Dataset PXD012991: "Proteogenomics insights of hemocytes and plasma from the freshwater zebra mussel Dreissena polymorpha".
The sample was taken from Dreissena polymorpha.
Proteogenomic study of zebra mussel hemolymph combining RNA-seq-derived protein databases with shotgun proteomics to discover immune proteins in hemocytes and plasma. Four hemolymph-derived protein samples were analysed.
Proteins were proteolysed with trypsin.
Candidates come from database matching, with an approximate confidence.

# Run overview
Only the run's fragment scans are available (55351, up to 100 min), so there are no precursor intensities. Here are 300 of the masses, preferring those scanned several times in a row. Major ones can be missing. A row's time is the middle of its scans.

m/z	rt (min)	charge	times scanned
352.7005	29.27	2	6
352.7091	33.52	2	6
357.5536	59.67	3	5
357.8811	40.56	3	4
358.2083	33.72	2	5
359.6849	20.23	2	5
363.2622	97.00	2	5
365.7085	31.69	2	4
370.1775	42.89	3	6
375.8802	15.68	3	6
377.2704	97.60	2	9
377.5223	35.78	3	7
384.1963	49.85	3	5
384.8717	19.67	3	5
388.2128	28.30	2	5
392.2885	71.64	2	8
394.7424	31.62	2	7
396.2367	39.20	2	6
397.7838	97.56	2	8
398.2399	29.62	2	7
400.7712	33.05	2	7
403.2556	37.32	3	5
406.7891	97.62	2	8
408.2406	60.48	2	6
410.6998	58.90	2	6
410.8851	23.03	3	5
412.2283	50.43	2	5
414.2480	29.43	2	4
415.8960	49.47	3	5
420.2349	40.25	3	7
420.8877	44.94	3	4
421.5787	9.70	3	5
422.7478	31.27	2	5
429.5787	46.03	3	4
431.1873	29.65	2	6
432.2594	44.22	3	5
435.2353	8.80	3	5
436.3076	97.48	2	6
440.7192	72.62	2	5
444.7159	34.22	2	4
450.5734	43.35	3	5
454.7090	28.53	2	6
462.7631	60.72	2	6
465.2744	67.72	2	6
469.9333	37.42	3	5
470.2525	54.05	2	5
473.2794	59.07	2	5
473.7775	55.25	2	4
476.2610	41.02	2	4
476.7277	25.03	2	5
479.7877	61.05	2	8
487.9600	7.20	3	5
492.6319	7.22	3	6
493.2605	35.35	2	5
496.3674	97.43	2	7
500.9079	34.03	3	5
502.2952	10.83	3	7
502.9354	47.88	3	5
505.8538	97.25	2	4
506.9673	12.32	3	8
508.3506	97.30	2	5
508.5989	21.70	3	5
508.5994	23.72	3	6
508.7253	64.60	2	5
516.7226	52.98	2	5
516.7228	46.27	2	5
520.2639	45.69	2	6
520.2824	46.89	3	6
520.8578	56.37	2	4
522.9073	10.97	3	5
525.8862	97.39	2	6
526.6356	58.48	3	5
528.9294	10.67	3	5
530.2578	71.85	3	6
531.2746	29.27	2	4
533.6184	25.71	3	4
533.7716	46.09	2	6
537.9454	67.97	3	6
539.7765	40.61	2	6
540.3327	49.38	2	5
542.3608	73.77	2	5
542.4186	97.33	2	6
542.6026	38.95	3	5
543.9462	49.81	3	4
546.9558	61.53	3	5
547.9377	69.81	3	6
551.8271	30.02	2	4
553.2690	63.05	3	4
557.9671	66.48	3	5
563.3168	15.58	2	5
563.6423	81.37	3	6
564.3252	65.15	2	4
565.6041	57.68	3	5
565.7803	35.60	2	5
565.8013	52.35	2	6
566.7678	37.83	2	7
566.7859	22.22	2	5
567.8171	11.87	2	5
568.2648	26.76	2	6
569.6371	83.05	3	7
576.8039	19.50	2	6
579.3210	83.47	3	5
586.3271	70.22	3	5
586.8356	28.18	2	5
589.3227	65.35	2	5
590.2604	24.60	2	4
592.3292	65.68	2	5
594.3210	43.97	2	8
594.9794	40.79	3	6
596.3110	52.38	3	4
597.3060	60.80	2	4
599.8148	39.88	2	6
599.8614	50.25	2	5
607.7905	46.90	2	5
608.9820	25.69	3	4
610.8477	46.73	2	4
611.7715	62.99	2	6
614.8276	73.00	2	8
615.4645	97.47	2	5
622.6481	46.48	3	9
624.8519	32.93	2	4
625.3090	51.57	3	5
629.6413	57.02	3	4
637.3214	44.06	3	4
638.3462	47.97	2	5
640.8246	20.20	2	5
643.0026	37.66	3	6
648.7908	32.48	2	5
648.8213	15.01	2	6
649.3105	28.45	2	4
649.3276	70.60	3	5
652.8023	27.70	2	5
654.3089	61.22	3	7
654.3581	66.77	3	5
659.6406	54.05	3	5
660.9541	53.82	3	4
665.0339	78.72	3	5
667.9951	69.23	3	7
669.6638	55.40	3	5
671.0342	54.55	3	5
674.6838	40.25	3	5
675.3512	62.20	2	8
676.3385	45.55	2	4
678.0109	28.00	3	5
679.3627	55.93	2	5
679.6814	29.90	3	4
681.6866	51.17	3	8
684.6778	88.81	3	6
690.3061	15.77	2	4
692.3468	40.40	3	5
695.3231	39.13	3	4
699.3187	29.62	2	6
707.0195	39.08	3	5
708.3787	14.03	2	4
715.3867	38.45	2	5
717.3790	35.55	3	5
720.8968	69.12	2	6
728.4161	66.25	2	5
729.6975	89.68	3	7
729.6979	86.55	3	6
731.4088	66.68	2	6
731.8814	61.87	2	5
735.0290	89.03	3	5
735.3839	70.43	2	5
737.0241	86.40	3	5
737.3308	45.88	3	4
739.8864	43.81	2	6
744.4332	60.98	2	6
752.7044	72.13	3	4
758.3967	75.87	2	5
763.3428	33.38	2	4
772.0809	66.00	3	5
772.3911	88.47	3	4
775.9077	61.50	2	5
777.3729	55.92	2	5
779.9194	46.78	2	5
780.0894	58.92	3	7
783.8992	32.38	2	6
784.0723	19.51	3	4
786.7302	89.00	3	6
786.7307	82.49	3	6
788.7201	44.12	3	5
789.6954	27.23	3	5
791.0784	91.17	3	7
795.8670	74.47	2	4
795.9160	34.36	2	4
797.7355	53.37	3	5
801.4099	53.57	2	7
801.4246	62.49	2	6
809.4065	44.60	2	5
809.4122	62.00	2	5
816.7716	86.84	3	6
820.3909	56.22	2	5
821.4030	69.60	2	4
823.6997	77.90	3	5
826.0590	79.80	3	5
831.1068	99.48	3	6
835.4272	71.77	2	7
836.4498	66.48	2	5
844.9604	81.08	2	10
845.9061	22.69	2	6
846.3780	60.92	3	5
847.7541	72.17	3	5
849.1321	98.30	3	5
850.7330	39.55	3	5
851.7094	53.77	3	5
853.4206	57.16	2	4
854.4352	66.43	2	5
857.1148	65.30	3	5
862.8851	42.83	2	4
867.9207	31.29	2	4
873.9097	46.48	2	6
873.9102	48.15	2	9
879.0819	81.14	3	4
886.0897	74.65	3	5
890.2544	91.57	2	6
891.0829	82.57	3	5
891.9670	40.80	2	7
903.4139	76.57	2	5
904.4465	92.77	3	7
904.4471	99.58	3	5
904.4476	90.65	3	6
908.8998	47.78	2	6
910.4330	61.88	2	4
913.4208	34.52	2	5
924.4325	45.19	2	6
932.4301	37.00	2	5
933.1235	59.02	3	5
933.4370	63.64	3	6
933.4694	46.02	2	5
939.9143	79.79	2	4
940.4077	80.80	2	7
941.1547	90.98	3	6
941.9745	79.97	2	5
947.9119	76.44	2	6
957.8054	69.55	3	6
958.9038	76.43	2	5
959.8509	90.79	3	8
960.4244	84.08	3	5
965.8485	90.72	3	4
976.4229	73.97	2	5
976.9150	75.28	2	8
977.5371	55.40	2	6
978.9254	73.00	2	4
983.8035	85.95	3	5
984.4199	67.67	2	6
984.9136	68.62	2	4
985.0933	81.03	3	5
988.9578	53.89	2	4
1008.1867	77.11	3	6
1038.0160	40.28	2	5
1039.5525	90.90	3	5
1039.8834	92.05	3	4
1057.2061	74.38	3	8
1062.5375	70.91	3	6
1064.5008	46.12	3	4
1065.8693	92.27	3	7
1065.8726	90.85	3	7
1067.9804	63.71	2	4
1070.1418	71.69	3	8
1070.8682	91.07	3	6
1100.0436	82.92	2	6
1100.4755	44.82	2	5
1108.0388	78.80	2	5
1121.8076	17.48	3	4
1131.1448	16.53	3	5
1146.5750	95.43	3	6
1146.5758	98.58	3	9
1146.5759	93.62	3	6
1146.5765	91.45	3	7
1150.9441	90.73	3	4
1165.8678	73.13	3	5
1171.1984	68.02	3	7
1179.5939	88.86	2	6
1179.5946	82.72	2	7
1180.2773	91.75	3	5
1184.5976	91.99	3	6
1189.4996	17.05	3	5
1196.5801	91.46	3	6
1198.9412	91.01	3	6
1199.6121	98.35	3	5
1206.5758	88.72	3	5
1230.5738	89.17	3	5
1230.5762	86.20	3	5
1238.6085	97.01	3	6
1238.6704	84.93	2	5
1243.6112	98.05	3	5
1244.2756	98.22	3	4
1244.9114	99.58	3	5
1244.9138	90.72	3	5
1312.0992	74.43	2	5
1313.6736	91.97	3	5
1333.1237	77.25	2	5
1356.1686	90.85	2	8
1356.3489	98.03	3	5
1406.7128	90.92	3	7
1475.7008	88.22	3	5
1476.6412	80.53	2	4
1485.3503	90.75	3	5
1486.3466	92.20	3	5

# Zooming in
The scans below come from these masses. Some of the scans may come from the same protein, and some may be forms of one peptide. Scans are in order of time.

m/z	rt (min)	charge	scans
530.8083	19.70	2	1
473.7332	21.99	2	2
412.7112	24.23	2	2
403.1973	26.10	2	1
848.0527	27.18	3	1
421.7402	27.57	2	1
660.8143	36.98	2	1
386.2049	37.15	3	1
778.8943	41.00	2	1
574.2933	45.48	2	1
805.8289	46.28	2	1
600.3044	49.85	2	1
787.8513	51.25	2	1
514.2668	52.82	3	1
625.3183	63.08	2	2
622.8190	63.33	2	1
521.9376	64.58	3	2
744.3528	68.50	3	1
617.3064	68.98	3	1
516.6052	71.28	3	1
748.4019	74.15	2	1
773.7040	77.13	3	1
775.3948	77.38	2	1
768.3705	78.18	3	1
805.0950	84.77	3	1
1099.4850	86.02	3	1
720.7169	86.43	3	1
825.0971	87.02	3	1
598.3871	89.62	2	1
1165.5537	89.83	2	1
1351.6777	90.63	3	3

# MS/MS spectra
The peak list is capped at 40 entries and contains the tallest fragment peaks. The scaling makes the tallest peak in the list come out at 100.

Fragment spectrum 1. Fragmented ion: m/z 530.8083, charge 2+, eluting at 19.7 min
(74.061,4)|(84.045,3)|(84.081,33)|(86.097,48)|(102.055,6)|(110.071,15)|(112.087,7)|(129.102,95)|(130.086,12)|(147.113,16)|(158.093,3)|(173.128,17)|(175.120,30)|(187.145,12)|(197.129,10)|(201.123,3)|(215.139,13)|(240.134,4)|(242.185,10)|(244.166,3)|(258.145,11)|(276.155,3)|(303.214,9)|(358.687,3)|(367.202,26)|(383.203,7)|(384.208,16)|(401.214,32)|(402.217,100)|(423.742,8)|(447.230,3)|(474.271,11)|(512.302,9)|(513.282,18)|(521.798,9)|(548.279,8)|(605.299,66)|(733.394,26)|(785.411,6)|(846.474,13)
Annotated peaks: 175.120 y1 +R, 447.230 y5, 548.279 y6 +T, 605.299 y7 +G, 733.394 y8 +K, 367.202 y8^2, 846.474 y9 +L, 423.742 y9^2, 474.271 y10^2 +T, 215.139 b2 +LT, 158.093 y1-17, 358.687 y8-17^2, 197.129 b2-18, 187.145 a2, 521.798 p-18^2, 74.061 immonium T, 84.081 immonium K-17, 86.097 immonium L/I, 112.087 immonium R-17
Top hit: LTLKGTGTGGR
Conf.: 99%
Protein: Integrin alpha-2 domain-containing protein (DPMN_058602, A0A9D4C2H5)

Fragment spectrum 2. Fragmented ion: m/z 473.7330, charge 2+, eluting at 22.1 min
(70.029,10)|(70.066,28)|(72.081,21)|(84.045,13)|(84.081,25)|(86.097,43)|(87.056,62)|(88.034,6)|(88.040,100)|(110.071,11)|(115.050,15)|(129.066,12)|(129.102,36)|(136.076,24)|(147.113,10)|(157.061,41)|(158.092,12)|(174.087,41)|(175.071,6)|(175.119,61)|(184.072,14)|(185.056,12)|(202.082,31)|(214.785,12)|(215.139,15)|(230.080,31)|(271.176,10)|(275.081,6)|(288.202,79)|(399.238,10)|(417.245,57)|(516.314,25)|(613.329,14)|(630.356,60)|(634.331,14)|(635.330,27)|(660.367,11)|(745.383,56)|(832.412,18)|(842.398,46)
Annotated peaks: 175.119 y1 +R, 288.202 y2 +I, 417.245 y3 +E, 516.314 y4 +V, 630.356 y5 +N, 745.383 y6 +D, 832.412 y7 +S, 202.082 b2 +NS, 158.092 y1-17, 271.176 y2-17, 399.238 y3-18, 613.329 y5-17, 184.072 b2-18, 185.056 b2-17, 87.056 a1, 174.087 a2, 72.081 immonium V, 84.045 immonium E-18, 86.097 immonium L/I, 88.040 immonium D
Top hit: NSDNVEIR
Conf.: 99%
Protein: Integrin alpha-2 domain-containing protein (DPMN_058602, A0A9D4C2H5)

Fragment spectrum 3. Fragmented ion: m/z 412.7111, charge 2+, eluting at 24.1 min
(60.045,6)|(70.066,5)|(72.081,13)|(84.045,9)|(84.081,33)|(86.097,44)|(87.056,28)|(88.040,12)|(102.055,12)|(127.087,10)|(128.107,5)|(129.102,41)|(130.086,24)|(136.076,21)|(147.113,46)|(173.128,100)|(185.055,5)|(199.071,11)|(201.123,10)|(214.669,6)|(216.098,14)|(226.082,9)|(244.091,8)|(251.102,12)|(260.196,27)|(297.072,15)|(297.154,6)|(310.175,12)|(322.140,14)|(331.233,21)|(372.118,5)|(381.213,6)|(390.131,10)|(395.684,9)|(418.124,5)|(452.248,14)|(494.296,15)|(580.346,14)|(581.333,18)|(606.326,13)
Annotated peaks: 147.113 y1 +K, 260.196 y2 +L, 331.233 y3 +A, 494.296 y4 +Y, 581.333 y5 +S, 244.091 b2 +NE, 129.102 y1-18, 130.086 y1-17, 226.082 b2-18, 87.056 a1, 216.098 a2, 251.102 int SY, 322.140 int SYA, 60.045 immonium S, 84.045 immonium E-18, 84.081 immonium K-17, 86.097 immonium L/I, 102.055 immonium E, 136.076 immonium Y
Top hit: NESYALK
Conf.: 90%
Protein: ADP/ATP translocase (DPMN_023716, A0A9D4RBM8)

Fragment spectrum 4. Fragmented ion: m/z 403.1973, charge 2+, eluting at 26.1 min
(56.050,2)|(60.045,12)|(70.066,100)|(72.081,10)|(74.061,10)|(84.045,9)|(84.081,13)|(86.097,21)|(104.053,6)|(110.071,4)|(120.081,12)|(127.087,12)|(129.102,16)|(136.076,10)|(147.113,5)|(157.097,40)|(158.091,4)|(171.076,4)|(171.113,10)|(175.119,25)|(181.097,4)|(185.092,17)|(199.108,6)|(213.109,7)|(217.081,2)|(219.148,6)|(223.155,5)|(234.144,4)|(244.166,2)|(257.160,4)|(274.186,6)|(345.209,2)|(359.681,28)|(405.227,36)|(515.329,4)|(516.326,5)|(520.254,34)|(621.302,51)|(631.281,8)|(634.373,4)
Annotated peaks: 175.119 y1 +R, 274.186 y2 +V, 405.227 y3 +M, 520.254 y4 +D, 621.302 y5 +T, 359.681 y6^2 +P, 185.092 b2 +SP, 631.281 b6, 158.091 y1-17, 257.160 y2-17, 60.045 a1, 157.097 a2, 171.113 int PT-28, 181.097 int PT-18, 199.108 int PT, 217.081 int TD, 70.066 immonium P, 72.081 immonium V, 74.061 immonium T, 104.053 immonium M
Top hit: SPTDMVR
Conf.: 99%
Protein: Integrin alpha-2 domain-containing protein (DPMN_058602, A0A9D4C2H5)

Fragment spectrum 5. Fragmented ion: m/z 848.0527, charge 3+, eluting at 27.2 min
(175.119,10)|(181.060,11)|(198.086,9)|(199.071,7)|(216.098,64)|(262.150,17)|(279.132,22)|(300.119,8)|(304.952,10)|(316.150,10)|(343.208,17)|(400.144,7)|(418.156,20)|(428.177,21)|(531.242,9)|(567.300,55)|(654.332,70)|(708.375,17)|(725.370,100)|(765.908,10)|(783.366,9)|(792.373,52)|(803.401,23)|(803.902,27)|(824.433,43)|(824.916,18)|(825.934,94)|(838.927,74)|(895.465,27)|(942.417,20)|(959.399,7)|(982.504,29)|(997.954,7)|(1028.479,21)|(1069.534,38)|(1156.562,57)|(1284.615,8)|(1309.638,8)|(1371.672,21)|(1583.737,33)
Annotated peaks: 175.119 y1 +R, 262.150 y2 +S, 567.300 y5 +PAH, 654.332 y6 +S, 725.370 y7 +A, 824.433 y8 +V, 895.465 y9 +A, 982.504 y10 +S, 1069.534 y11 +S, 1156.562 y12 +S, 1284.615 y13 +Q, 1371.672 y14 +S, 1583.737 y16 +PD, 792.373 y16^2, 942.417 y20^2, 216.098 b2 +SQ, 418.156 b4 +SD, 531.242 b5 +L, 959.399 b10, 783.366 y16-18^2, 997.954 y21-17^2, 198.086 b2-18, 199.071 b2-17, 400.144 b4-18, 300.119 int PDS, 316.150 int SDL, 428.177 int PDSQ
Top hit: SQSDLQGGGEPDSQSSSAVASPAHSR
Conf.: 99%
Protein: dynamin GTPase (DPMN_129949, A0A9D4H239)

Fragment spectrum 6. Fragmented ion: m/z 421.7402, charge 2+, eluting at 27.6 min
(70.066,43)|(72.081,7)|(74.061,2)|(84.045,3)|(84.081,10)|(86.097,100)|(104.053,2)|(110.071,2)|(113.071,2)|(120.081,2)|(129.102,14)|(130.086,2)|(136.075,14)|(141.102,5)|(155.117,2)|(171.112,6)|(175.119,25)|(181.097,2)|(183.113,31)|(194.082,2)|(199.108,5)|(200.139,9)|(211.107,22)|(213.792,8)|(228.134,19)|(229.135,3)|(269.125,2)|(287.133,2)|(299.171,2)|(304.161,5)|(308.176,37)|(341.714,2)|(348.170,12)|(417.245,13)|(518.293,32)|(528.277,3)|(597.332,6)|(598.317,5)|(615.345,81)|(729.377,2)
Annotated peaks: 175.119 y1 +R, 304.161 y2 +E, 417.245 y3 +I, 518.293 y4 +T, 615.345 y5 +P, 308.176 y5^2, 228.134 b2 +LN, 287.133 y2-17, 597.332 y5-18, 598.317 y5-17, 299.171 y5-18^2, 211.107 b2-17, 200.139 a2, 171.112 int PT-28, 181.097 int PT-18, 199.108 int PT, 70.066 immonium P, 74.061 immonium T, 84.045 immonium E-18, 86.097 immonium L/I
Top hit: LNPTIER
Conf.: 99%
Protein: Integrin alpha-2 domain-containing protein (DPMN_058602, A0A9D4C2H5)

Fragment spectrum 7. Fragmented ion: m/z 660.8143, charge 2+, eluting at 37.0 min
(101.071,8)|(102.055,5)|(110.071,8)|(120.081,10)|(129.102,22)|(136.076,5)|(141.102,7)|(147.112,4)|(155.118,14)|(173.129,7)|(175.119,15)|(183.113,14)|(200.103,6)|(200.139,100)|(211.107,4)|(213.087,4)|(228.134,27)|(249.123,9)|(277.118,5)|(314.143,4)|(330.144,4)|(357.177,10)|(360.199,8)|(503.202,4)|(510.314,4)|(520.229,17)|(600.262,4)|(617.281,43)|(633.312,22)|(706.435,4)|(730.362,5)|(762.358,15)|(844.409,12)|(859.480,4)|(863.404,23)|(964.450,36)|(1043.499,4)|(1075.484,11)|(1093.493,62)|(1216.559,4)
Annotated peaks: 175.119 y1 +R, 360.199 y4 +GGA, 520.229 y5 +C(+57.02), 633.312 y6 +L, 762.358 y7 +E, 863.404 y8 +T, 964.450 y9 +T, 1093.493 y10 +E, 228.134 b2 +NI, 357.177 b3 +E, 503.202 y5-17, 211.107 b2-17, 200.139 a2, 102.055 immonium E
Top hit: NIETTELC(+57.02)GGAR
Conf.: 99%
Protein: dynamin GTPase (DPMN_129949, A0A9D4H239)

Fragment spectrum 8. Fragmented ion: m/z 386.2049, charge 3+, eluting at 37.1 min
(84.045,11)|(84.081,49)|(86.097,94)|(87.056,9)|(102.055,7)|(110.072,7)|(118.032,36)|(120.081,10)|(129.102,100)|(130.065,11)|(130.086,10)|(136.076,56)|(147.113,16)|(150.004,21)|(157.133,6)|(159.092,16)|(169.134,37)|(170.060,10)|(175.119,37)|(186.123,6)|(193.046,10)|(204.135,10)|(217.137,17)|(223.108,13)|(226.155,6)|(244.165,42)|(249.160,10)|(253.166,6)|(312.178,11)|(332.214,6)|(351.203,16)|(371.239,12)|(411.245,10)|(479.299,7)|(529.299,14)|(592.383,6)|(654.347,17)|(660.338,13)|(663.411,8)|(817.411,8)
Annotated peaks: 147.113 y1 +K, 204.135 y2 +G, 351.203 y3 +F, 479.299 y4 +K, 592.383 y5 +L, 332.214 y6^2 +A, 129.102 y1-18, 130.086 y1-17, 186.123 y2-18, 87.056 a1, 84.045 immonium E-18, 84.081 immonium K-17, 86.097 immonium L/I, 102.055 immonium E, 120.081 immonium F, 136.076 immonium Y
Top hit: NESYALKFGK
Conf.: 99%
Protein: ADP/ATP translocase (DPMN_023716, A0A9D4RBM8)

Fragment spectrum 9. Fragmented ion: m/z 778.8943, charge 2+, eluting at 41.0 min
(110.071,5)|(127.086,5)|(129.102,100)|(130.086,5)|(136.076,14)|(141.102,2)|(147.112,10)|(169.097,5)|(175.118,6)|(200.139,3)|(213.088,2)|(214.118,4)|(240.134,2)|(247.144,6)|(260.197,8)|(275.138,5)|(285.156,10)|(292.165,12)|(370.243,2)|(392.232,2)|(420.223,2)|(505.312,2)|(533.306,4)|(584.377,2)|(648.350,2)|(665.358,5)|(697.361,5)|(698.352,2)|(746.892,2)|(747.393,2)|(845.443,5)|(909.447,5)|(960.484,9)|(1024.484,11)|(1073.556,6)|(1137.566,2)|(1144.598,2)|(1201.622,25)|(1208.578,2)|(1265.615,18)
Annotated peaks: 147.112 y1 +K, 260.197 y2 +L, 909.447 y7, 1024.484 y8 +D, 1137.566 y9 +I, 1265.615 y11 +GA, 697.361 y12^2 +K, 292.165 b2 +YK, 420.223 b4 +GA, 533.306 b5 +I, 129.102 y1-18, 130.086 y1-17, 584.377 y5-64, 960.484 y8-64, 1073.556 y9-64, 1144.598 y10-64, 1201.622 y11-64, 665.358 y12-64^2, 275.138 b2-17, 505.312 a5, 746.892 p-64^2, 370.243 int KGAI, 136.076 immonium Y, 747.393 p-64^2+i
Top hit: YKGAIDC(+57.02)TM(+15.99)QILK
Conf.: 99%
Protein: ADP/ATP translocase (DPMN_023716, A0A9D4RBM8)

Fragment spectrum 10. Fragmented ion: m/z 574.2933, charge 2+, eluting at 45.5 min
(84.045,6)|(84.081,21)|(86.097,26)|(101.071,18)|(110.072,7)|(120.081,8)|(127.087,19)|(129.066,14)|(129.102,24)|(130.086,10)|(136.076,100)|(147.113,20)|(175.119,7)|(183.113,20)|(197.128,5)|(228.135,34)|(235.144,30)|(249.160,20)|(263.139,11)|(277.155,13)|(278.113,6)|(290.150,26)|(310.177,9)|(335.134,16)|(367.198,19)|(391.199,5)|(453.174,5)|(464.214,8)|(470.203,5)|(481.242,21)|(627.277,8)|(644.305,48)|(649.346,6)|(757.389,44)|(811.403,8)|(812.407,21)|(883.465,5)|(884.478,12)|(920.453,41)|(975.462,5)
Annotated peaks: 147.113 y1 +K, 310.177 y2 +Y, 367.198 y3 +G, 481.242 y4 +N, 644.305 y5 +Y, 757.389 y6 +I, 920.453 y7 +Y, 129.066 b2 +GA, 228.135 b3 +V, 391.199 b4 +Y, 129.102 y1-18, 130.086 y1-17, 464.214 y4-17, 627.277 y5-17, 101.071 a2, 235.144 int VY-28, 249.160 int YI-28, 263.139 int VY, 277.155 int YI, 278.113 int YN, 335.134 int YNG, 84.081 immonium K-17, 86.097 immonium L/I, 136.076 immonium Y
Top hit: GAVYIYNGYK
Conf.: 99%
Protein: Integrin alpha-2 domain-containing protein (DPMN_058602, A0A9D4C2H5)

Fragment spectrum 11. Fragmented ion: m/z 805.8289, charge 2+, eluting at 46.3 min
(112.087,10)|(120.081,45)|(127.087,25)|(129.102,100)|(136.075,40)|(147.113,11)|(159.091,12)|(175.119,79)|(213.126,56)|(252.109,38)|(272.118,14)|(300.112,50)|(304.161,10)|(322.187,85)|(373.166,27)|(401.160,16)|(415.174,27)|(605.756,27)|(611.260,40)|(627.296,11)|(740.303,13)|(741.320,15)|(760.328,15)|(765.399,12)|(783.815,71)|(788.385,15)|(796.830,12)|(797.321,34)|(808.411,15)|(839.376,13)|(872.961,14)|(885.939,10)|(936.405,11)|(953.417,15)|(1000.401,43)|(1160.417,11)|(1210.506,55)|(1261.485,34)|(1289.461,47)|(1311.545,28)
Annotated peaks: 175.119 y1 +R, 322.187 y2 +F, 611.260 y4 +C(+57.02)E, 740.303 y5 +E, 839.376 y6 +V, 953.417 y7 +N, 1210.506 y9 +PC(+57.02), 605.756 y9^2, 1311.545 y10 +T, 300.112 b2 +C(+39.99)R, 401.160 b3 +T, 1000.401 b8, 1160.417 b9 +C(+57.02), 1289.461 b10 +E, 272.118 a2, 373.166 a3, 796.830 p-18^2, 797.321 p-17^2, 112.087 immonium R-17, 120.081 immonium F
Top hit: C(+39.99)RTPC(+57.02)NVEC(+57.02)EFR
Conf.: 75%
Protein: Integrin alpha-2 domain-containing protein (DPMN_058602, A0A9D4C2H5), if the peptide is right

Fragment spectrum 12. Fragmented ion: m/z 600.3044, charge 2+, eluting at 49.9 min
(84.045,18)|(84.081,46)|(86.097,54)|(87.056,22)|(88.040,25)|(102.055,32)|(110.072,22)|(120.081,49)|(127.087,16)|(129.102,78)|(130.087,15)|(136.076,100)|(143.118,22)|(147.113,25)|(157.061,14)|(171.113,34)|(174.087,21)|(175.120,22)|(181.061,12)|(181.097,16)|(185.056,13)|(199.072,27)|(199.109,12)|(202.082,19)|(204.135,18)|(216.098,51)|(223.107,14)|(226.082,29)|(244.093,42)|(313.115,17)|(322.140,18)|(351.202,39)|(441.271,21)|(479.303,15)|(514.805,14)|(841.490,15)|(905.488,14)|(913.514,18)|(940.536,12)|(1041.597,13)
Annotated peaks: nothing assigned
Top hit: unidentified

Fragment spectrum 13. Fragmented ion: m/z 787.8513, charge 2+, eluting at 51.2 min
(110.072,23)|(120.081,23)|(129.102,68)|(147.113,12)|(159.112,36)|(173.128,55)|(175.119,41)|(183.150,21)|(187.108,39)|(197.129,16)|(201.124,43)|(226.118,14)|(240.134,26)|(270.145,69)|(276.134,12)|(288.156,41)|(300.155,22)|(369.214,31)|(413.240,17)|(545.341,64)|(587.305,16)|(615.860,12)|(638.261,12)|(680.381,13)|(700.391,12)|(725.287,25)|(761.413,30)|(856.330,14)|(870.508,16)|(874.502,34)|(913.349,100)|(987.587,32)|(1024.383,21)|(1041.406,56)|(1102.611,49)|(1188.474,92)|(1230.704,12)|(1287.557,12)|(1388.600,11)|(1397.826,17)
Annotated peaks: 175.119 y1 +R, 638.261 y5, 725.287 y6 +S, 856.330 y7 +M, 913.349 y8 +G, 1041.406 y9 +Q, 1188.474 y10 +F, 1287.557 y11 +V, 1388.600 y12 +T, 187.108 b2 +SV, 288.156 b3 +T, 1024.383 y9-17, 270.145 b3-18, 369.214 b4-18, 159.112 a2, 173.128 int VT-28, 201.124 int VT, 276.134 int FQ, 120.081 immonium F
Top hit: SVTVFQGMSSC(+57.02)TDR
Conf.: 99%
Protein: Integrin alpha-2 domain-containing protein (DPMN_058602, A0A9D4C2H5)
Probably co-isolated: LTEKDLLTDIREK (2+, m/z 787.45): 147.113 y1, 545.341 y4, 587.305 b5, 700.391 b6, 761.413 y6, 874.502 y7, 987.587 y8, 1102.611 y9, 1230.704 y10

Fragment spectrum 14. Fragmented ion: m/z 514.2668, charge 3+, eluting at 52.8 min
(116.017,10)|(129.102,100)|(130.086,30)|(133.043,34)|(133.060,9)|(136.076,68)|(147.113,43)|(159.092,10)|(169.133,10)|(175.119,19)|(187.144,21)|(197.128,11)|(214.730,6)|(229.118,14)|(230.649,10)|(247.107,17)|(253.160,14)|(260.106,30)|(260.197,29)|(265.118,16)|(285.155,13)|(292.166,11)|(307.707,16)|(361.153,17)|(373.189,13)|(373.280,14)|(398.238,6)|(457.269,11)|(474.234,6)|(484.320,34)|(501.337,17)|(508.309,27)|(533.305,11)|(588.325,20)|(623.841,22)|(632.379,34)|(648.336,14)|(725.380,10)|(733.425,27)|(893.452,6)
Compared with scan 9, this peptide measures about 16.00 Da lighter. The peaks in common include scan 9's b2, b5, y1 and y2. Shifted by that mass: that scan's y7 to 893.452.
Annotated peaks: 147.113 y1 +K, 260.197 y2 +L, 373.280 y3 +I, 187.144 y3^2, 501.337 y4 +Q, 632.379 y5 +M, 733.425 y6 +T, 893.452 y7 +C(+57.02), 292.166 b2 +YK, 533.305 b5 +GAI, 648.336 b6 +D, 129.102 y1-18, 130.086 y1-17, 484.320 y4-17, 229.118 int ID, 260.106 int MQ, 361.153 int TMQ, 373.189 int MQI, 474.234 int TMQI, 133.043 immonium C(cam), 136.076 immonium Y
Top hit: YKGAIDC(+57.02)TMQILK
Conf.: 99%
Protein: ADP/ATP translocase (DPMN_023716, A0A9D4RBM8)

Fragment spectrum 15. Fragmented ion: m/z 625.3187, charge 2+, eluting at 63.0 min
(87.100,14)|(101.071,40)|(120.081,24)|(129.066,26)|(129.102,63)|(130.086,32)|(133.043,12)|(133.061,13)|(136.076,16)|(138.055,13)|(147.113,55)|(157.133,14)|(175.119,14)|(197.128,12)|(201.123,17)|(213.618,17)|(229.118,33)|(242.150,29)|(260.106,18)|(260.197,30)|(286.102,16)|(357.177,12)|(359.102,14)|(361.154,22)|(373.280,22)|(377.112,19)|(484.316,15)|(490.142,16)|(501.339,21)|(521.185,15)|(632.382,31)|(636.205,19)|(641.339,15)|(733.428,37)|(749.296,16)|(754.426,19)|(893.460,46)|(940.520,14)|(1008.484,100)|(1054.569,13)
Compared with scan 14, this peptide measures about 291.16 Da lighter. The peaks in common include scan 14's y1, y2, y3, y4, y5, y6 and y7. Moved by the same mass: that scan's b5 to 242.150 (b3 here), b6 to 357.177 (b4 here).
Annotated peaks: 147.113 y1 +K, 260.197 y2 +L, 373.280 y3 +I, 501.339 y4 +Q, 632.382 y5 +M, 733.428 y6 +T, 893.460 y7 +C(+57.02), 1008.484 y8 +D, 129.066 b2 +GA, 242.150 b3 +I, 357.177 b4 +D, 749.296 b7 +C(+57.02)TM, 129.102 y1-18, 130.086 y1-17, 484.316 y4-17, 101.071 a2, 201.123 int ID-28, 229.118 int ID, 260.106 int MQ, 359.102 int DC(+57.02)T-18, 361.154 int TMQ, 377.112 int DC(+57.02)T, 521.185 int C(+57.02)TMQ, 133.043 immonium C(cam)
Top hit: GAIDC(+57.02)TMQILK
Conf.: 99%
Protein: ADP/ATP translocase (DPMN_023716, A0A9D4RBM8)

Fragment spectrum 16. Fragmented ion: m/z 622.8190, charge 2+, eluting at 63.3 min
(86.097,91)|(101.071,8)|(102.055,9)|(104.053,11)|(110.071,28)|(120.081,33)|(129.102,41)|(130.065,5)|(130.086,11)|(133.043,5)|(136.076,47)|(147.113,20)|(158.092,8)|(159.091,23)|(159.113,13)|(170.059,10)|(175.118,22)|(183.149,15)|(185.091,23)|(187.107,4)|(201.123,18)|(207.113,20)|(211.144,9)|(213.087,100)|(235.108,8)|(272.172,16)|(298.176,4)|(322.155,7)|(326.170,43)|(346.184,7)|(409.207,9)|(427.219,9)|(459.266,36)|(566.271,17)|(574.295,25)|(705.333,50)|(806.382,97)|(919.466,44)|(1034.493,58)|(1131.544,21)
Annotated peaks: 175.118 y1 +R, 346.184 y3 +NG, 459.266 y4 +I, 574.295 y5 +D, 705.333 y6 +M, 806.382 y7 +T, 919.466 y8 +I, 1034.493 y9 +D, 1131.544 y10 +P, 566.271 y10^2, 211.144 b2 +IP, 326.170 b3 +D, 158.092 y1-17, 183.149 a2, 298.176 a3, 185.091 int PD-28, 213.087 int PD, 427.219 int PDIT, 86.097 immonium L/I, 104.053 immonium M
Top hit: IPDITMDINGR
Conf.: 99%
Protein: Integrin alpha-2 domain-containing protein (DPMN_058602, A0A9D4C2H5)

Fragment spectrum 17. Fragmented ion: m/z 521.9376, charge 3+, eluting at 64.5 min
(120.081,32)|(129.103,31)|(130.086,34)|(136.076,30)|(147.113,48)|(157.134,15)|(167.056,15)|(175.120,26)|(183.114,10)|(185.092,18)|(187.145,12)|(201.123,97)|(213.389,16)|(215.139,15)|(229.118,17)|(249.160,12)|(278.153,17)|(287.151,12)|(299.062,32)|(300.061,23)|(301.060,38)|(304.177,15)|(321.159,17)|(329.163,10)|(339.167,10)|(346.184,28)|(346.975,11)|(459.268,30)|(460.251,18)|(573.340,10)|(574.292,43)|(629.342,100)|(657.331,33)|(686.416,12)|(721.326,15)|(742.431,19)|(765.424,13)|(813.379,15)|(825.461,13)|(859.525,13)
Compared with scan 16, the neutral mass is about 319.17 Da heavier. Shared peaks include scan 16's y1, y3, y4 and y5.
Annotated peaks: 175.120 y1 +R, 346.184 y3 +NG, 459.268 y4 +I, 574.292 y5 +D, 721.326 y6 +M(+15.99), 304.177 b2 +FR, 629.342 b5 +IPD, 742.431 b6 +I, 657.331 y6-64, 287.151 b2-17, 825.461 b7-18, 120.081 immonium F
Top hit: FRIPDITM(+15.99)DINGR
Conf.: 99%
Protein: Integrin alpha-2 domain-containing protein (DPMN_058602, A0A9D4C2H5)

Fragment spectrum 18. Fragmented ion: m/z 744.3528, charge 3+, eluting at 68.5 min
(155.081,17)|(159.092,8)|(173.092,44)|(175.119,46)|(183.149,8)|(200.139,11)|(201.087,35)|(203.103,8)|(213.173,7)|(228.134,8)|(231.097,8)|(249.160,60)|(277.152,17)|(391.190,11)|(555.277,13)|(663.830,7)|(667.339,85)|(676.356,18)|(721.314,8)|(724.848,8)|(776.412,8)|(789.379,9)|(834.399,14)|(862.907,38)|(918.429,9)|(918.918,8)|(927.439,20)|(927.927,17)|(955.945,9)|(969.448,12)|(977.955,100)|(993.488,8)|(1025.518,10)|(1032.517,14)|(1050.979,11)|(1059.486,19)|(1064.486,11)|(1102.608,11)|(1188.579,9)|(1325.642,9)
Annotated peaks: 175.119 y1 +R, 391.190 y3 +TD, 721.314 y6 +SNE, 834.399 y7 +I, 1064.486 y9 +TE, 667.339 y11^2 +IR, 724.848 y12^2 +D, 789.379 y13^2 +E, 862.907 y14^2 +F, 927.439 y15^2 +E, 977.955 y16^2 +T, 1059.486 y17^2 +Y, 277.152 b2 +IY, 918.429 y15-18^2, 918.918 y15-17^2, 969.448 y16-17^2, 1050.979 y17-17^2, 249.160 a2, 203.103 int TE-28, 231.097 int TE
Top hit: IYTEFEDIRTEISNETDR
Conf.: 99%
Protein: dynamin GTPase (DPMN_129949, A0A9D4H239)

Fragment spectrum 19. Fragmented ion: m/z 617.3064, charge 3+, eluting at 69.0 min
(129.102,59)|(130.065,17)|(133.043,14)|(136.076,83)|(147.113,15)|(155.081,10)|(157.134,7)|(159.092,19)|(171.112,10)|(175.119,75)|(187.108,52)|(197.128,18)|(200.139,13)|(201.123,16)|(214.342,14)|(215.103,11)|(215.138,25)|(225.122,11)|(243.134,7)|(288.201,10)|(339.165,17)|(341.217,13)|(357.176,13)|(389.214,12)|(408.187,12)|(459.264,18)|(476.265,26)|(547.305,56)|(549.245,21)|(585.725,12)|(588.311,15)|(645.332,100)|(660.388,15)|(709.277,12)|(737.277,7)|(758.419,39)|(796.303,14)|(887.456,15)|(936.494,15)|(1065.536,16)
Annotated peaks: 175.119 y1 +R, 288.201 y2 +I, 459.264 y4 +NG, 588.311 y5 +E, 645.332 y6 +G, 758.419 y7 +I, 887.456 y8 +E, 243.134 b2 +EI, 357.176 b3 +N, 225.122 b2-18, 339.165 b3-18, 215.138 a2, 171.112 int IG, 341.217 int INI, 136.076 immonium Y
Top hit: EINIEAEYEIGENGIR as its M+1 isotope
Conf.: 99%
Protein: Integrin alpha-2 domain-containing protein (DPMN_058602, A0A9D4C2H5)

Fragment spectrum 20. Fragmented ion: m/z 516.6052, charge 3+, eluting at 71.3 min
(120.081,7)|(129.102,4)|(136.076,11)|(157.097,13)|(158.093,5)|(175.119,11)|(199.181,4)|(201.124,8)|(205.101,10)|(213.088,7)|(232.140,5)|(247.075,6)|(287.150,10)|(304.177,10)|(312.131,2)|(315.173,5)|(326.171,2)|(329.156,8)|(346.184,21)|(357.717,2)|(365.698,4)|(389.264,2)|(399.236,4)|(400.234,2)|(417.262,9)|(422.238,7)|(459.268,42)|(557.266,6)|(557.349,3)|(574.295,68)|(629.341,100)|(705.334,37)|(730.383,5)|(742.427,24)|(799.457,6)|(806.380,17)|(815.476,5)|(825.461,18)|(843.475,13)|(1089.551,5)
Against scan 17, this peptide measures about 16.00 Da lighter. Shared peaks include scan 17's b2, b5, b6, y1, y3, y4 and y5. Shifted by that mass: scan 17's y6 to 705.334.
Annotated peaks: 175.119 y1 +R, 232.140 y2 +G, 346.184 y3 +N, 459.268 y4 +I, 574.295 y5 +D, 705.334 y6 +M, 806.380 y7 +T, 304.177 b2 +FR, 417.262 b3 +I, 629.341 b5 +PD, 315.173 b5^2, 742.427 b6 +I, 843.475 b7 +T, 422.238 b7^2, 1089.551 b9 +MD, 158.093 y1-17, 329.156 y3-17, 557.266 y5-17, 287.150 b2-17, 400.234 b3-17, 825.461 b7-18, 389.264 a3, 815.476 a7, 213.088 int PD, 247.075 int MD, 326.171 int IPD, 120.081 immonium F
Top hit: FRIPDITMDINGR
Conf.: 99%
Protein: Integrin alpha-2 domain-containing protein (DPMN_058602, A0A9D4C2H5)

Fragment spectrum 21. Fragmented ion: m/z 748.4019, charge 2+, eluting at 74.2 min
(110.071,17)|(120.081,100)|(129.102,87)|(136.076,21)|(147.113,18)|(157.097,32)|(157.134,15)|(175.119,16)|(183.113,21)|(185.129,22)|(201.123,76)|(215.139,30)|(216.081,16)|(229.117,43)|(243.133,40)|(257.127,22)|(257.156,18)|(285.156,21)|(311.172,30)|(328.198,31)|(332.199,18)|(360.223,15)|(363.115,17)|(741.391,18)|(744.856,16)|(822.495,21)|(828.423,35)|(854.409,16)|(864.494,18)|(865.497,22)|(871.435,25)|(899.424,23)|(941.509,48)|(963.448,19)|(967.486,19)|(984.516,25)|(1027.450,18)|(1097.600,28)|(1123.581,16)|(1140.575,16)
Annotated peaks: nothing assigned
Top hit: unknown

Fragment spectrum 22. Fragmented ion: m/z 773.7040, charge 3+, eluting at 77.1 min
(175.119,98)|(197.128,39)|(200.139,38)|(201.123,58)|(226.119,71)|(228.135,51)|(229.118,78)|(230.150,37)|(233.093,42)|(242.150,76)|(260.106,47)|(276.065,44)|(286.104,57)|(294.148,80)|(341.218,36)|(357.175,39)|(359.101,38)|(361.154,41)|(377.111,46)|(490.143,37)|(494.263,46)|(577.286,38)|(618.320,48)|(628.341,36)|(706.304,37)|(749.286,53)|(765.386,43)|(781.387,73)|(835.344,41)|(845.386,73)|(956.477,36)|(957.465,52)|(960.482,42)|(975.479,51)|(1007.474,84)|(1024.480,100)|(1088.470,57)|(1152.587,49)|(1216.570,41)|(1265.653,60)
Compared with scan 15, the neutral mass is about 1069.47 Da heavier. The peaks in common include that scan's b3, b4 and b7. Shifted by that mass: scan 15's y1 to 1216.570 (y10 here).
Annotated peaks: 294.148 y2 +M(+15.99)K, 494.263 y4 +SL, 845.386 y7 +GFM(+15.99), 1088.470 y9 +NE, 1216.570 y10 +K, 242.150 b3 +GAI, 357.175 b4 +D, 749.286 b7 +C(+57.02)TM, 230.150 y2-64, 781.387 y7-64, 1024.480 y9-64, 1265.653 y11-64, 359.101 int DC(+57.02)T-18, 361.154 int TMQ, 377.111 int DC(+57.02)T
Top hit: GAIDC(+57.02)TMQILKNEGFM(+15.99)SLM(+15.99)K
Conf.: 90%
Protein: ADP/ATP translocase (DPMN_023716, A0A9D4RBM8)

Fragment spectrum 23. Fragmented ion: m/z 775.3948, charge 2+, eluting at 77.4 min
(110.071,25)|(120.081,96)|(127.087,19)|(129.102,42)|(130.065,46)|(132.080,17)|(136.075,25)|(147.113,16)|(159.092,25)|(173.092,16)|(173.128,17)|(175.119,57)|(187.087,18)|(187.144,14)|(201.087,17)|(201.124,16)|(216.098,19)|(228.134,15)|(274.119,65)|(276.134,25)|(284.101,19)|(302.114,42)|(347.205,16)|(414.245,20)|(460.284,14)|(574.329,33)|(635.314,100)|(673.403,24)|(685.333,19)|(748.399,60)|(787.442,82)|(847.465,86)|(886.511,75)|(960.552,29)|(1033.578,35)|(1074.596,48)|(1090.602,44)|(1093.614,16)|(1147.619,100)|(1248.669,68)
Annotated peaks: 175.119 y1 +R, 347.205 y3 +AT, 460.284 y4 +L, 574.329 y5 +N, 673.403 y6 +V, 787.442 y7 +N, 886.511 y8 +V, 1033.578 y9 +F, 1090.602 y10 +G, 1147.619 y11 +G, 1248.669 y12 +T, 302.114 b2 +DW, 284.101 b2-18, 274.119 a2, 173.092 int AT, 216.098 int TGG, 228.134 int NL, 120.081 immonium F, 159.092 immonium W
Top hit: DWTGGFVNVNLATR
Conf.: 99%
Protein: Integrin alpha-2 domain-containing protein (DPMN_058602, A0A9D4C2H5)

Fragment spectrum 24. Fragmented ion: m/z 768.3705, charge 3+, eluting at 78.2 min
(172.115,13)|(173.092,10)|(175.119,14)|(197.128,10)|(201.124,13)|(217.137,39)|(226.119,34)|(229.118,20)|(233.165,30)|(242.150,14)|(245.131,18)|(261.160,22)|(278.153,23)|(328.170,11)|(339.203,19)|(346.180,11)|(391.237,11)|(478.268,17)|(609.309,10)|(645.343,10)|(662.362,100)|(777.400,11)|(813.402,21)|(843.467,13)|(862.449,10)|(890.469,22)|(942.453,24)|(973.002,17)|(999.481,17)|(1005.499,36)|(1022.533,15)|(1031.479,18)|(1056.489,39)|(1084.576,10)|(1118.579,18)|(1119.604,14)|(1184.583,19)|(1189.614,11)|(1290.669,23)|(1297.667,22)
Compared with scan 22, this peptide measures about 16.00 Da lighter. Recurring here: scan 22's b3. Shifted by that mass: that scan's y2 to 278.153, y4 to 478.268.
Annotated peaks: 278.153 y2 +MK, 391.237 y3 +L, 478.268 y4 +S, 609.309 y5 +M, 813.402 y7 +GF, 942.453 y8 +E, 1056.489 y9 +N, 1184.583 y10 +K, 1297.667 y11 +L, 1031.479 y17^2, 242.150 b3 +GAI, 999.481 y17-64^2
Top hit: GAIDC(+57.02)TM(+15.99)QILKNEGFMSLMK
Conf.: 99%
Protein: ADP/ATP translocase (DPMN_023716, A0A9D4RBM8)
Probably co-isolated: MITALDLDPNLYR (2+, m/z 767.90): 175.119 y1, 245.131 b2, 346.180 b3, 662.362 y5, 890.469 y7, 1005.499 y8, 1118.579 y9, 1290.669 y11

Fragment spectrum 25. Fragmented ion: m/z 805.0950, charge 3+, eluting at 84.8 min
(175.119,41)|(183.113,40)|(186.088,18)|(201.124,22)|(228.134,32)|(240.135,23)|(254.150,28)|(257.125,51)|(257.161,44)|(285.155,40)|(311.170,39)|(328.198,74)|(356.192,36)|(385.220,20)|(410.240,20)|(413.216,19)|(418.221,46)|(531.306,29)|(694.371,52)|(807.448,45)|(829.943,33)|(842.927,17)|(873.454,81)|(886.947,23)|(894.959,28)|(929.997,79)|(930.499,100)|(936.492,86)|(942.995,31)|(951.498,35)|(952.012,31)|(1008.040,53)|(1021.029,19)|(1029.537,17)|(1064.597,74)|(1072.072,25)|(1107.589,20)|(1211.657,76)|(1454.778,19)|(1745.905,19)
Annotated peaks: nothing assigned
Top hit: no reliable match

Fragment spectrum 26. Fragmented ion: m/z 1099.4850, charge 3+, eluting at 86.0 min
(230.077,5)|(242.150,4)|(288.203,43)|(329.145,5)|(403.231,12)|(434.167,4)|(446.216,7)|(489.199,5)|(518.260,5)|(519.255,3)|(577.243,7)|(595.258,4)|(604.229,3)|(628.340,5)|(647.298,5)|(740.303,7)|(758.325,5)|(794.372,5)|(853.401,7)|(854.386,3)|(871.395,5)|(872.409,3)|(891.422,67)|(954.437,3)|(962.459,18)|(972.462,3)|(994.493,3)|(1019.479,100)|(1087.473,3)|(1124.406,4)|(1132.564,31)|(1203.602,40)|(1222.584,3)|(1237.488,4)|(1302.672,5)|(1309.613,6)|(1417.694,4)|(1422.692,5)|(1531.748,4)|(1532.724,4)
Annotated peaks: 288.203 y2 +LR, 403.231 y3 +D, 518.260 y4 +D, 647.298 y5 +E, 794.372 y6 +F, 891.422 y7 +P, 446.216 y7^2, 962.459 y8 +A, 1019.479 y9 +G, 1132.564 y10 +I, 1203.602 y11 +A, 1302.672 y12 +V, 1417.694 y13 +D, 1531.748 y14 +N, 595.258 b6, 758.325 b7 +Y, 871.395 b8 +L, 972.462 b9 +T, 1087.473 b10 +D, 577.243 b6-18, 740.303 b7-18, 853.401 b8-18, 954.437 b9-18, 230.077 int ND, 242.150 int AIG, 329.145 int NDV, 434.167 int NDGF, 489.199 int PFED, 604.229 int PFEDD
Top hit: FGTSMAYLTDMNNDGFNDVAIGAPFEDDLR
Conf.: 99%
Protein: Integrin alpha-2 domain-containing protein (DPMN_058602, A0A9D4C2H5)

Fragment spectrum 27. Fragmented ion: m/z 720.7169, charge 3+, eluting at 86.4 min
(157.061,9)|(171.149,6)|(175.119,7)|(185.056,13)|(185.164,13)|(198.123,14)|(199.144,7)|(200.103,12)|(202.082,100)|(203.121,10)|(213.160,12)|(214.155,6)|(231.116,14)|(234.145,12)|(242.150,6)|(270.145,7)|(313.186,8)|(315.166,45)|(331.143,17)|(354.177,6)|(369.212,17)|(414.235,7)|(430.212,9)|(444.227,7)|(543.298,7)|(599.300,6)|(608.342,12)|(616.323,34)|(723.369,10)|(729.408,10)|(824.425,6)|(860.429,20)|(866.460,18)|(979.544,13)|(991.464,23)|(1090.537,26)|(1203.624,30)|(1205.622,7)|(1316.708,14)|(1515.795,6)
Annotated peaks: 234.145 y2 +SK, 608.342 y6, 723.369 y7 +D, 860.429 y8 +H, 991.464 y9 +M, 1090.537 y10 +V, 1203.624 y11 +I, 1316.708 y12 +I, 1515.795 y14 +AQ, 979.544 y18^2, 202.082 b2 +SN, 315.166 b3 +L, 414.235 b4 +V, 185.056 b2-17, 171.149 int VV-28, 185.164 int LV-28, 199.144 int VV, 200.103 int AQ, 203.121 int VM-28, 213.160 int LV, 214.155 int QI-28, 231.116 int VM, 242.150 int QI, 313.186 int AQI, 331.143 int MAQ, 430.212 int VMAQ, 444.227 int MAQI
Top hit: SNLVVMAQIIVMHDFGGISK as its M+1 isotope
Conf.: 99%
Protein: Integrin alpha-2 domain-containing protein (DPMN_058602, A0A9D4C2H5)

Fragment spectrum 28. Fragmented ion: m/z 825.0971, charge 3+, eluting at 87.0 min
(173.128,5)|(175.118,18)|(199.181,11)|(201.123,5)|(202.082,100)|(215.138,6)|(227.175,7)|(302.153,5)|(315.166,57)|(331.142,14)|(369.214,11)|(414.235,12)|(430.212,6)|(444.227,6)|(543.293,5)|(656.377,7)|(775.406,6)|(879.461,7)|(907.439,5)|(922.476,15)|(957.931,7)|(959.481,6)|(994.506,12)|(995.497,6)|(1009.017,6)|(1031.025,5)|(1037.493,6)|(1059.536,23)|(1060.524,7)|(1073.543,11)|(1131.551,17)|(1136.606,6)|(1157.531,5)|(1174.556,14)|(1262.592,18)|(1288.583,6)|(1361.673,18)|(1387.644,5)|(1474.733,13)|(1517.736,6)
Annotated peaks: nothing assigned
Top hit: unknown

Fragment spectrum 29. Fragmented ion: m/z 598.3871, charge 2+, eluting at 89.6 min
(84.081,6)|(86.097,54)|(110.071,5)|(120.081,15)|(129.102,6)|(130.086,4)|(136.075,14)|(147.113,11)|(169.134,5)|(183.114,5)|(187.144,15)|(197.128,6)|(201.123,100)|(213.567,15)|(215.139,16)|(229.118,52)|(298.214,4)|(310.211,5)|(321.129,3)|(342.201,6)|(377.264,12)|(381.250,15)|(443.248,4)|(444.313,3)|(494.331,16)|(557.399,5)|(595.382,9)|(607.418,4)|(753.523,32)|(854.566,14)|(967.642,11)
Annotated peaks: 147.113 y1 +K, 444.313 y4 +ALI, 557.399 y5 +L, 753.523 y7 +PV, 377.264 y7^2, 854.566 y8 +T, 967.642 y9 +L, 229.118 b2 +DI, 342.201 b3 +L, 443.248 b4 +T, 129.102 y1-18, 130.086 y1-17, 201.123 a2, 169.134 int PV-28, 187.144 int LT-28, 197.128 int PV, 215.139 int LT, 310.211 int PVL, 381.250 int PVLA, 494.331 int PVLAL, 607.418 int PVLALI, 84.081 immonium K-17, 86.097 immonium L/I
Top hit: DILTPVLALIK
Conf.: 99%
Protein: SYO1-like TPR repeats domain-containing protein (DPMN_177261, A0A9D4IKE0)

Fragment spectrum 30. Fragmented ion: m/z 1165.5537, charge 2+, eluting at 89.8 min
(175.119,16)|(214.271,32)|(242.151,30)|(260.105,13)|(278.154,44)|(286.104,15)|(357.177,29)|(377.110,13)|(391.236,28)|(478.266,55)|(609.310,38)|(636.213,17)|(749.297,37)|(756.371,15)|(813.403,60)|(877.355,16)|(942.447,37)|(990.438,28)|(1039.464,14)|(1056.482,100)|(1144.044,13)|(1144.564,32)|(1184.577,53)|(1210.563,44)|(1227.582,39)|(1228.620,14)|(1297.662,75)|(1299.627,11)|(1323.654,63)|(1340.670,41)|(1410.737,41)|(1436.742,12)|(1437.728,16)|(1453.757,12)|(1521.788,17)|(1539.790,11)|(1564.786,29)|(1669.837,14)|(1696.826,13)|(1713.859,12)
Against scan 22, the neutral mass is about 11.00 Da heavier. Recurring here: that scan's b3, b4 and b7. Moved by the same mass: that scan's y10 to 1227.582.
Annotated peaks: 278.154 y2 +MK, 391.236 y3 +L, 478.266 y4 +S, 609.310 y5 +M, 756.371 y6 +F, 813.403 y7 +G, 942.447 y8 +E, 1056.482 y9 +N, 1227.582 y10 +K(+43.01), 1340.670 y11 +L, 1453.757 y12 +I, 242.151 b3 +GAI, 357.177 b4 +D, 749.297 b7 +C(+57.02)TM, 877.355 b8 +Q, 990.438 b9 +I, 1039.464 y9-17, 1210.563 y10-17, 1323.654 y11-17, 1436.742 y12-17, 1564.786 y13-17, 260.105 int MQ, 377.110 int DC(+57.02)T
Top hit: GAIDC(+57.02)TMQILK(+43.01)NEGFMSLMK
Conf.: 90%
Protein: ADP/ATP translocase (DPMN_023716, A0A9D4RBM8)

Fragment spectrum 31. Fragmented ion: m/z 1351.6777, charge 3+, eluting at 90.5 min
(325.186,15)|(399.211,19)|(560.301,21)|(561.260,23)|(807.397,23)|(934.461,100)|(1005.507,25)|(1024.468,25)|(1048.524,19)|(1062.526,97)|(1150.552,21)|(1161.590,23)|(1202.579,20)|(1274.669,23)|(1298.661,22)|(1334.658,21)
Annotated peaks: 561.260 y5, 934.461 y8 +PLY, 1005.507 y9 +A, 1062.526 y10 +G, 1161.590 y11 +V, 1274.669 y12 +L, 1150.552 b10, 325.186 int PIN
Top hit: AEDLPINSYFGGSLLTADVNADGIDDLLVGAPLYSPDSR as its M+2 isotope
Conf.: 55%
Protein: Integrin alpha-2 domain-containing protein (DPMN_058602, A0A9D4C2H5), if the peptide is right

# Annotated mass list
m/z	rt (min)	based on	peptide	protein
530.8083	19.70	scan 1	LTLKGTGTGGR	Integrin alpha-2 domain-containing protein (A0A9D4C2H5)
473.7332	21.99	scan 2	NSDNVEIR	Integrin alpha-2 domain-containing protein (A0A9D4C2H5)
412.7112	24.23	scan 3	NESYALK	ADP/ATP translocase (A0A9D4RBM8)
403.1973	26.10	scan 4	SPTDMVR	Integrin alpha-2 domain-containing protein (A0A9D4C2H5)
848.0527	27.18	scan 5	SQSDLQGGGEPDSQSSSAVASPAHSR	dynamin GTPase (A0A9D4H239)
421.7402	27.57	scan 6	LNPTIER	Integrin alpha-2 domain-containing protein (A0A9D4C2H5)
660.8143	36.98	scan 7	NIETTELC(+57.02)GGAR	dynamin GTPase (A0A9D4H239)
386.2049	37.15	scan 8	NESYALKFGK	ADP/ATP translocase (A0A9D4RBM8)
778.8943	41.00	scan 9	YKGAIDC(+57.02)TM(+15.99)QILK	ADP/ATP translocase (A0A9D4RBM8)
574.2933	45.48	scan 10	GAVYIYNGYK	Integrin alpha-2 domain-containing protein (A0A9D4C2H5)
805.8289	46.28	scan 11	C(+39.99)RTPC(+57.02)NVEC(+57.02)EFR (uncertain)	Integrin alpha-2 domain-containing protein (A0A9D4C2H5), if the peptide is right
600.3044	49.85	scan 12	unknown	-
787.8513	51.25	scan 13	SVTVFQGMSSC(+57.02)TDR	Integrin alpha-2 domain-containing protein (A0A9D4C2H5)
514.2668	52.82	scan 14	YKGAIDC(+57.02)TMQILK	ADP/ATP translocase (A0A9D4RBM8)
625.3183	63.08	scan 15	GAIDC(+57.02)TMQILK	ADP/ATP translocase (A0A9D4RBM8)
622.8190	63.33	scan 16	IPDITMDINGR	Integrin alpha-2 domain-containing protein (A0A9D4C2H5)
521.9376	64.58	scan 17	FRIPDITM(+15.99)DINGR	Integrin alpha-2 domain-containing protein (A0A9D4C2H5)
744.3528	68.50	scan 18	IYTEFEDIRTEISNETDR	dynamin GTPase (A0A9D4H239)
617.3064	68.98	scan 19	EINIEAEYEIGENGIR as its M+1 isotope	Integrin alpha-2 domain-containing protein (A0A9D4C2H5)
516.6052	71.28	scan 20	FRIPDITMDINGR	Integrin alpha-2 domain-containing protein (A0A9D4C2H5)
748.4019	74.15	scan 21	unknown	-
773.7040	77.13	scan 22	GAIDC(+57.02)TMQILKNEGFM(+15.99)SLM(+15.99)K	ADP/ATP translocase (A0A9D4RBM8)
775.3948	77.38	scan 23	DWTGGFVNVNLATR	Integrin alpha-2 domain-containing protein (A0A9D4C2H5)
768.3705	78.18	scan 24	GAIDC(+57.02)TM(+15.99)QILKNEGFMSLMK	ADP/ATP translocase (A0A9D4RBM8)
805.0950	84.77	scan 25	unknown	-
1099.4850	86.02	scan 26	FGTSMAYLTDMNNDGFNDVAIGAPFEDDLR	Integrin alpha-2 domain-containing protein (A0A9D4C2H5)
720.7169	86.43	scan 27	SNLVVMAQIIVMHDFGGISK as its M+1 isotope	Integrin alpha-2 domain-containing protein (A0A9D4C2H5)
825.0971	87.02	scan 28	unknown	-
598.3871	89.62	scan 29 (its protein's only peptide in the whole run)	DILTPVLALIK	SYO1-like TPR repeats domain-containing protein (A0A9D4IKE0) (rests on one peptide)
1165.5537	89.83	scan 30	GAIDC(+57.02)TMQILK(+43.01)NEGFMSLMK	ADP/ATP translocase (A0A9D4RBM8)
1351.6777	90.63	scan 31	AEDLPINSYFGGSLLTADVNADGIDDLLVGAPLYSPDSR as its M+2 isotope (uncertain)	Integrin alpha-2 domain-containing protein (A0A9D4C2H5), if the peptide is right

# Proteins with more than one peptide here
- Scans 1, 2, 4, 6, 10, 13, 16, 17, 19, 20, 23, 26 and 27: 12 peptides of Integrin alpha-2 domain-containing protein (DPMN_058602, A0A9D4C2H5). These scans cover residues 103-116, 259-309, 388-395, 440-453, 460-482, 487-493, 771-783 and 824-843 of its 972 residues. Scans 11 and 31 may belong here too.
- Scans 3, 8, 9, 14, 15, 22, 24 and 30: 5 peptides of ADP/ATP translocase (DPMN_023716, A0A9D4RBM8). These scans cover residues 111-120 and 254-275 of its 310 residues.
- Scans 5, 7 and 18: 3 peptides of dynamin GTPase (DPMN_129949, A0A9D4H239). These scans cover residues 101-118, 355-366 and 570-595 of its 713 residues.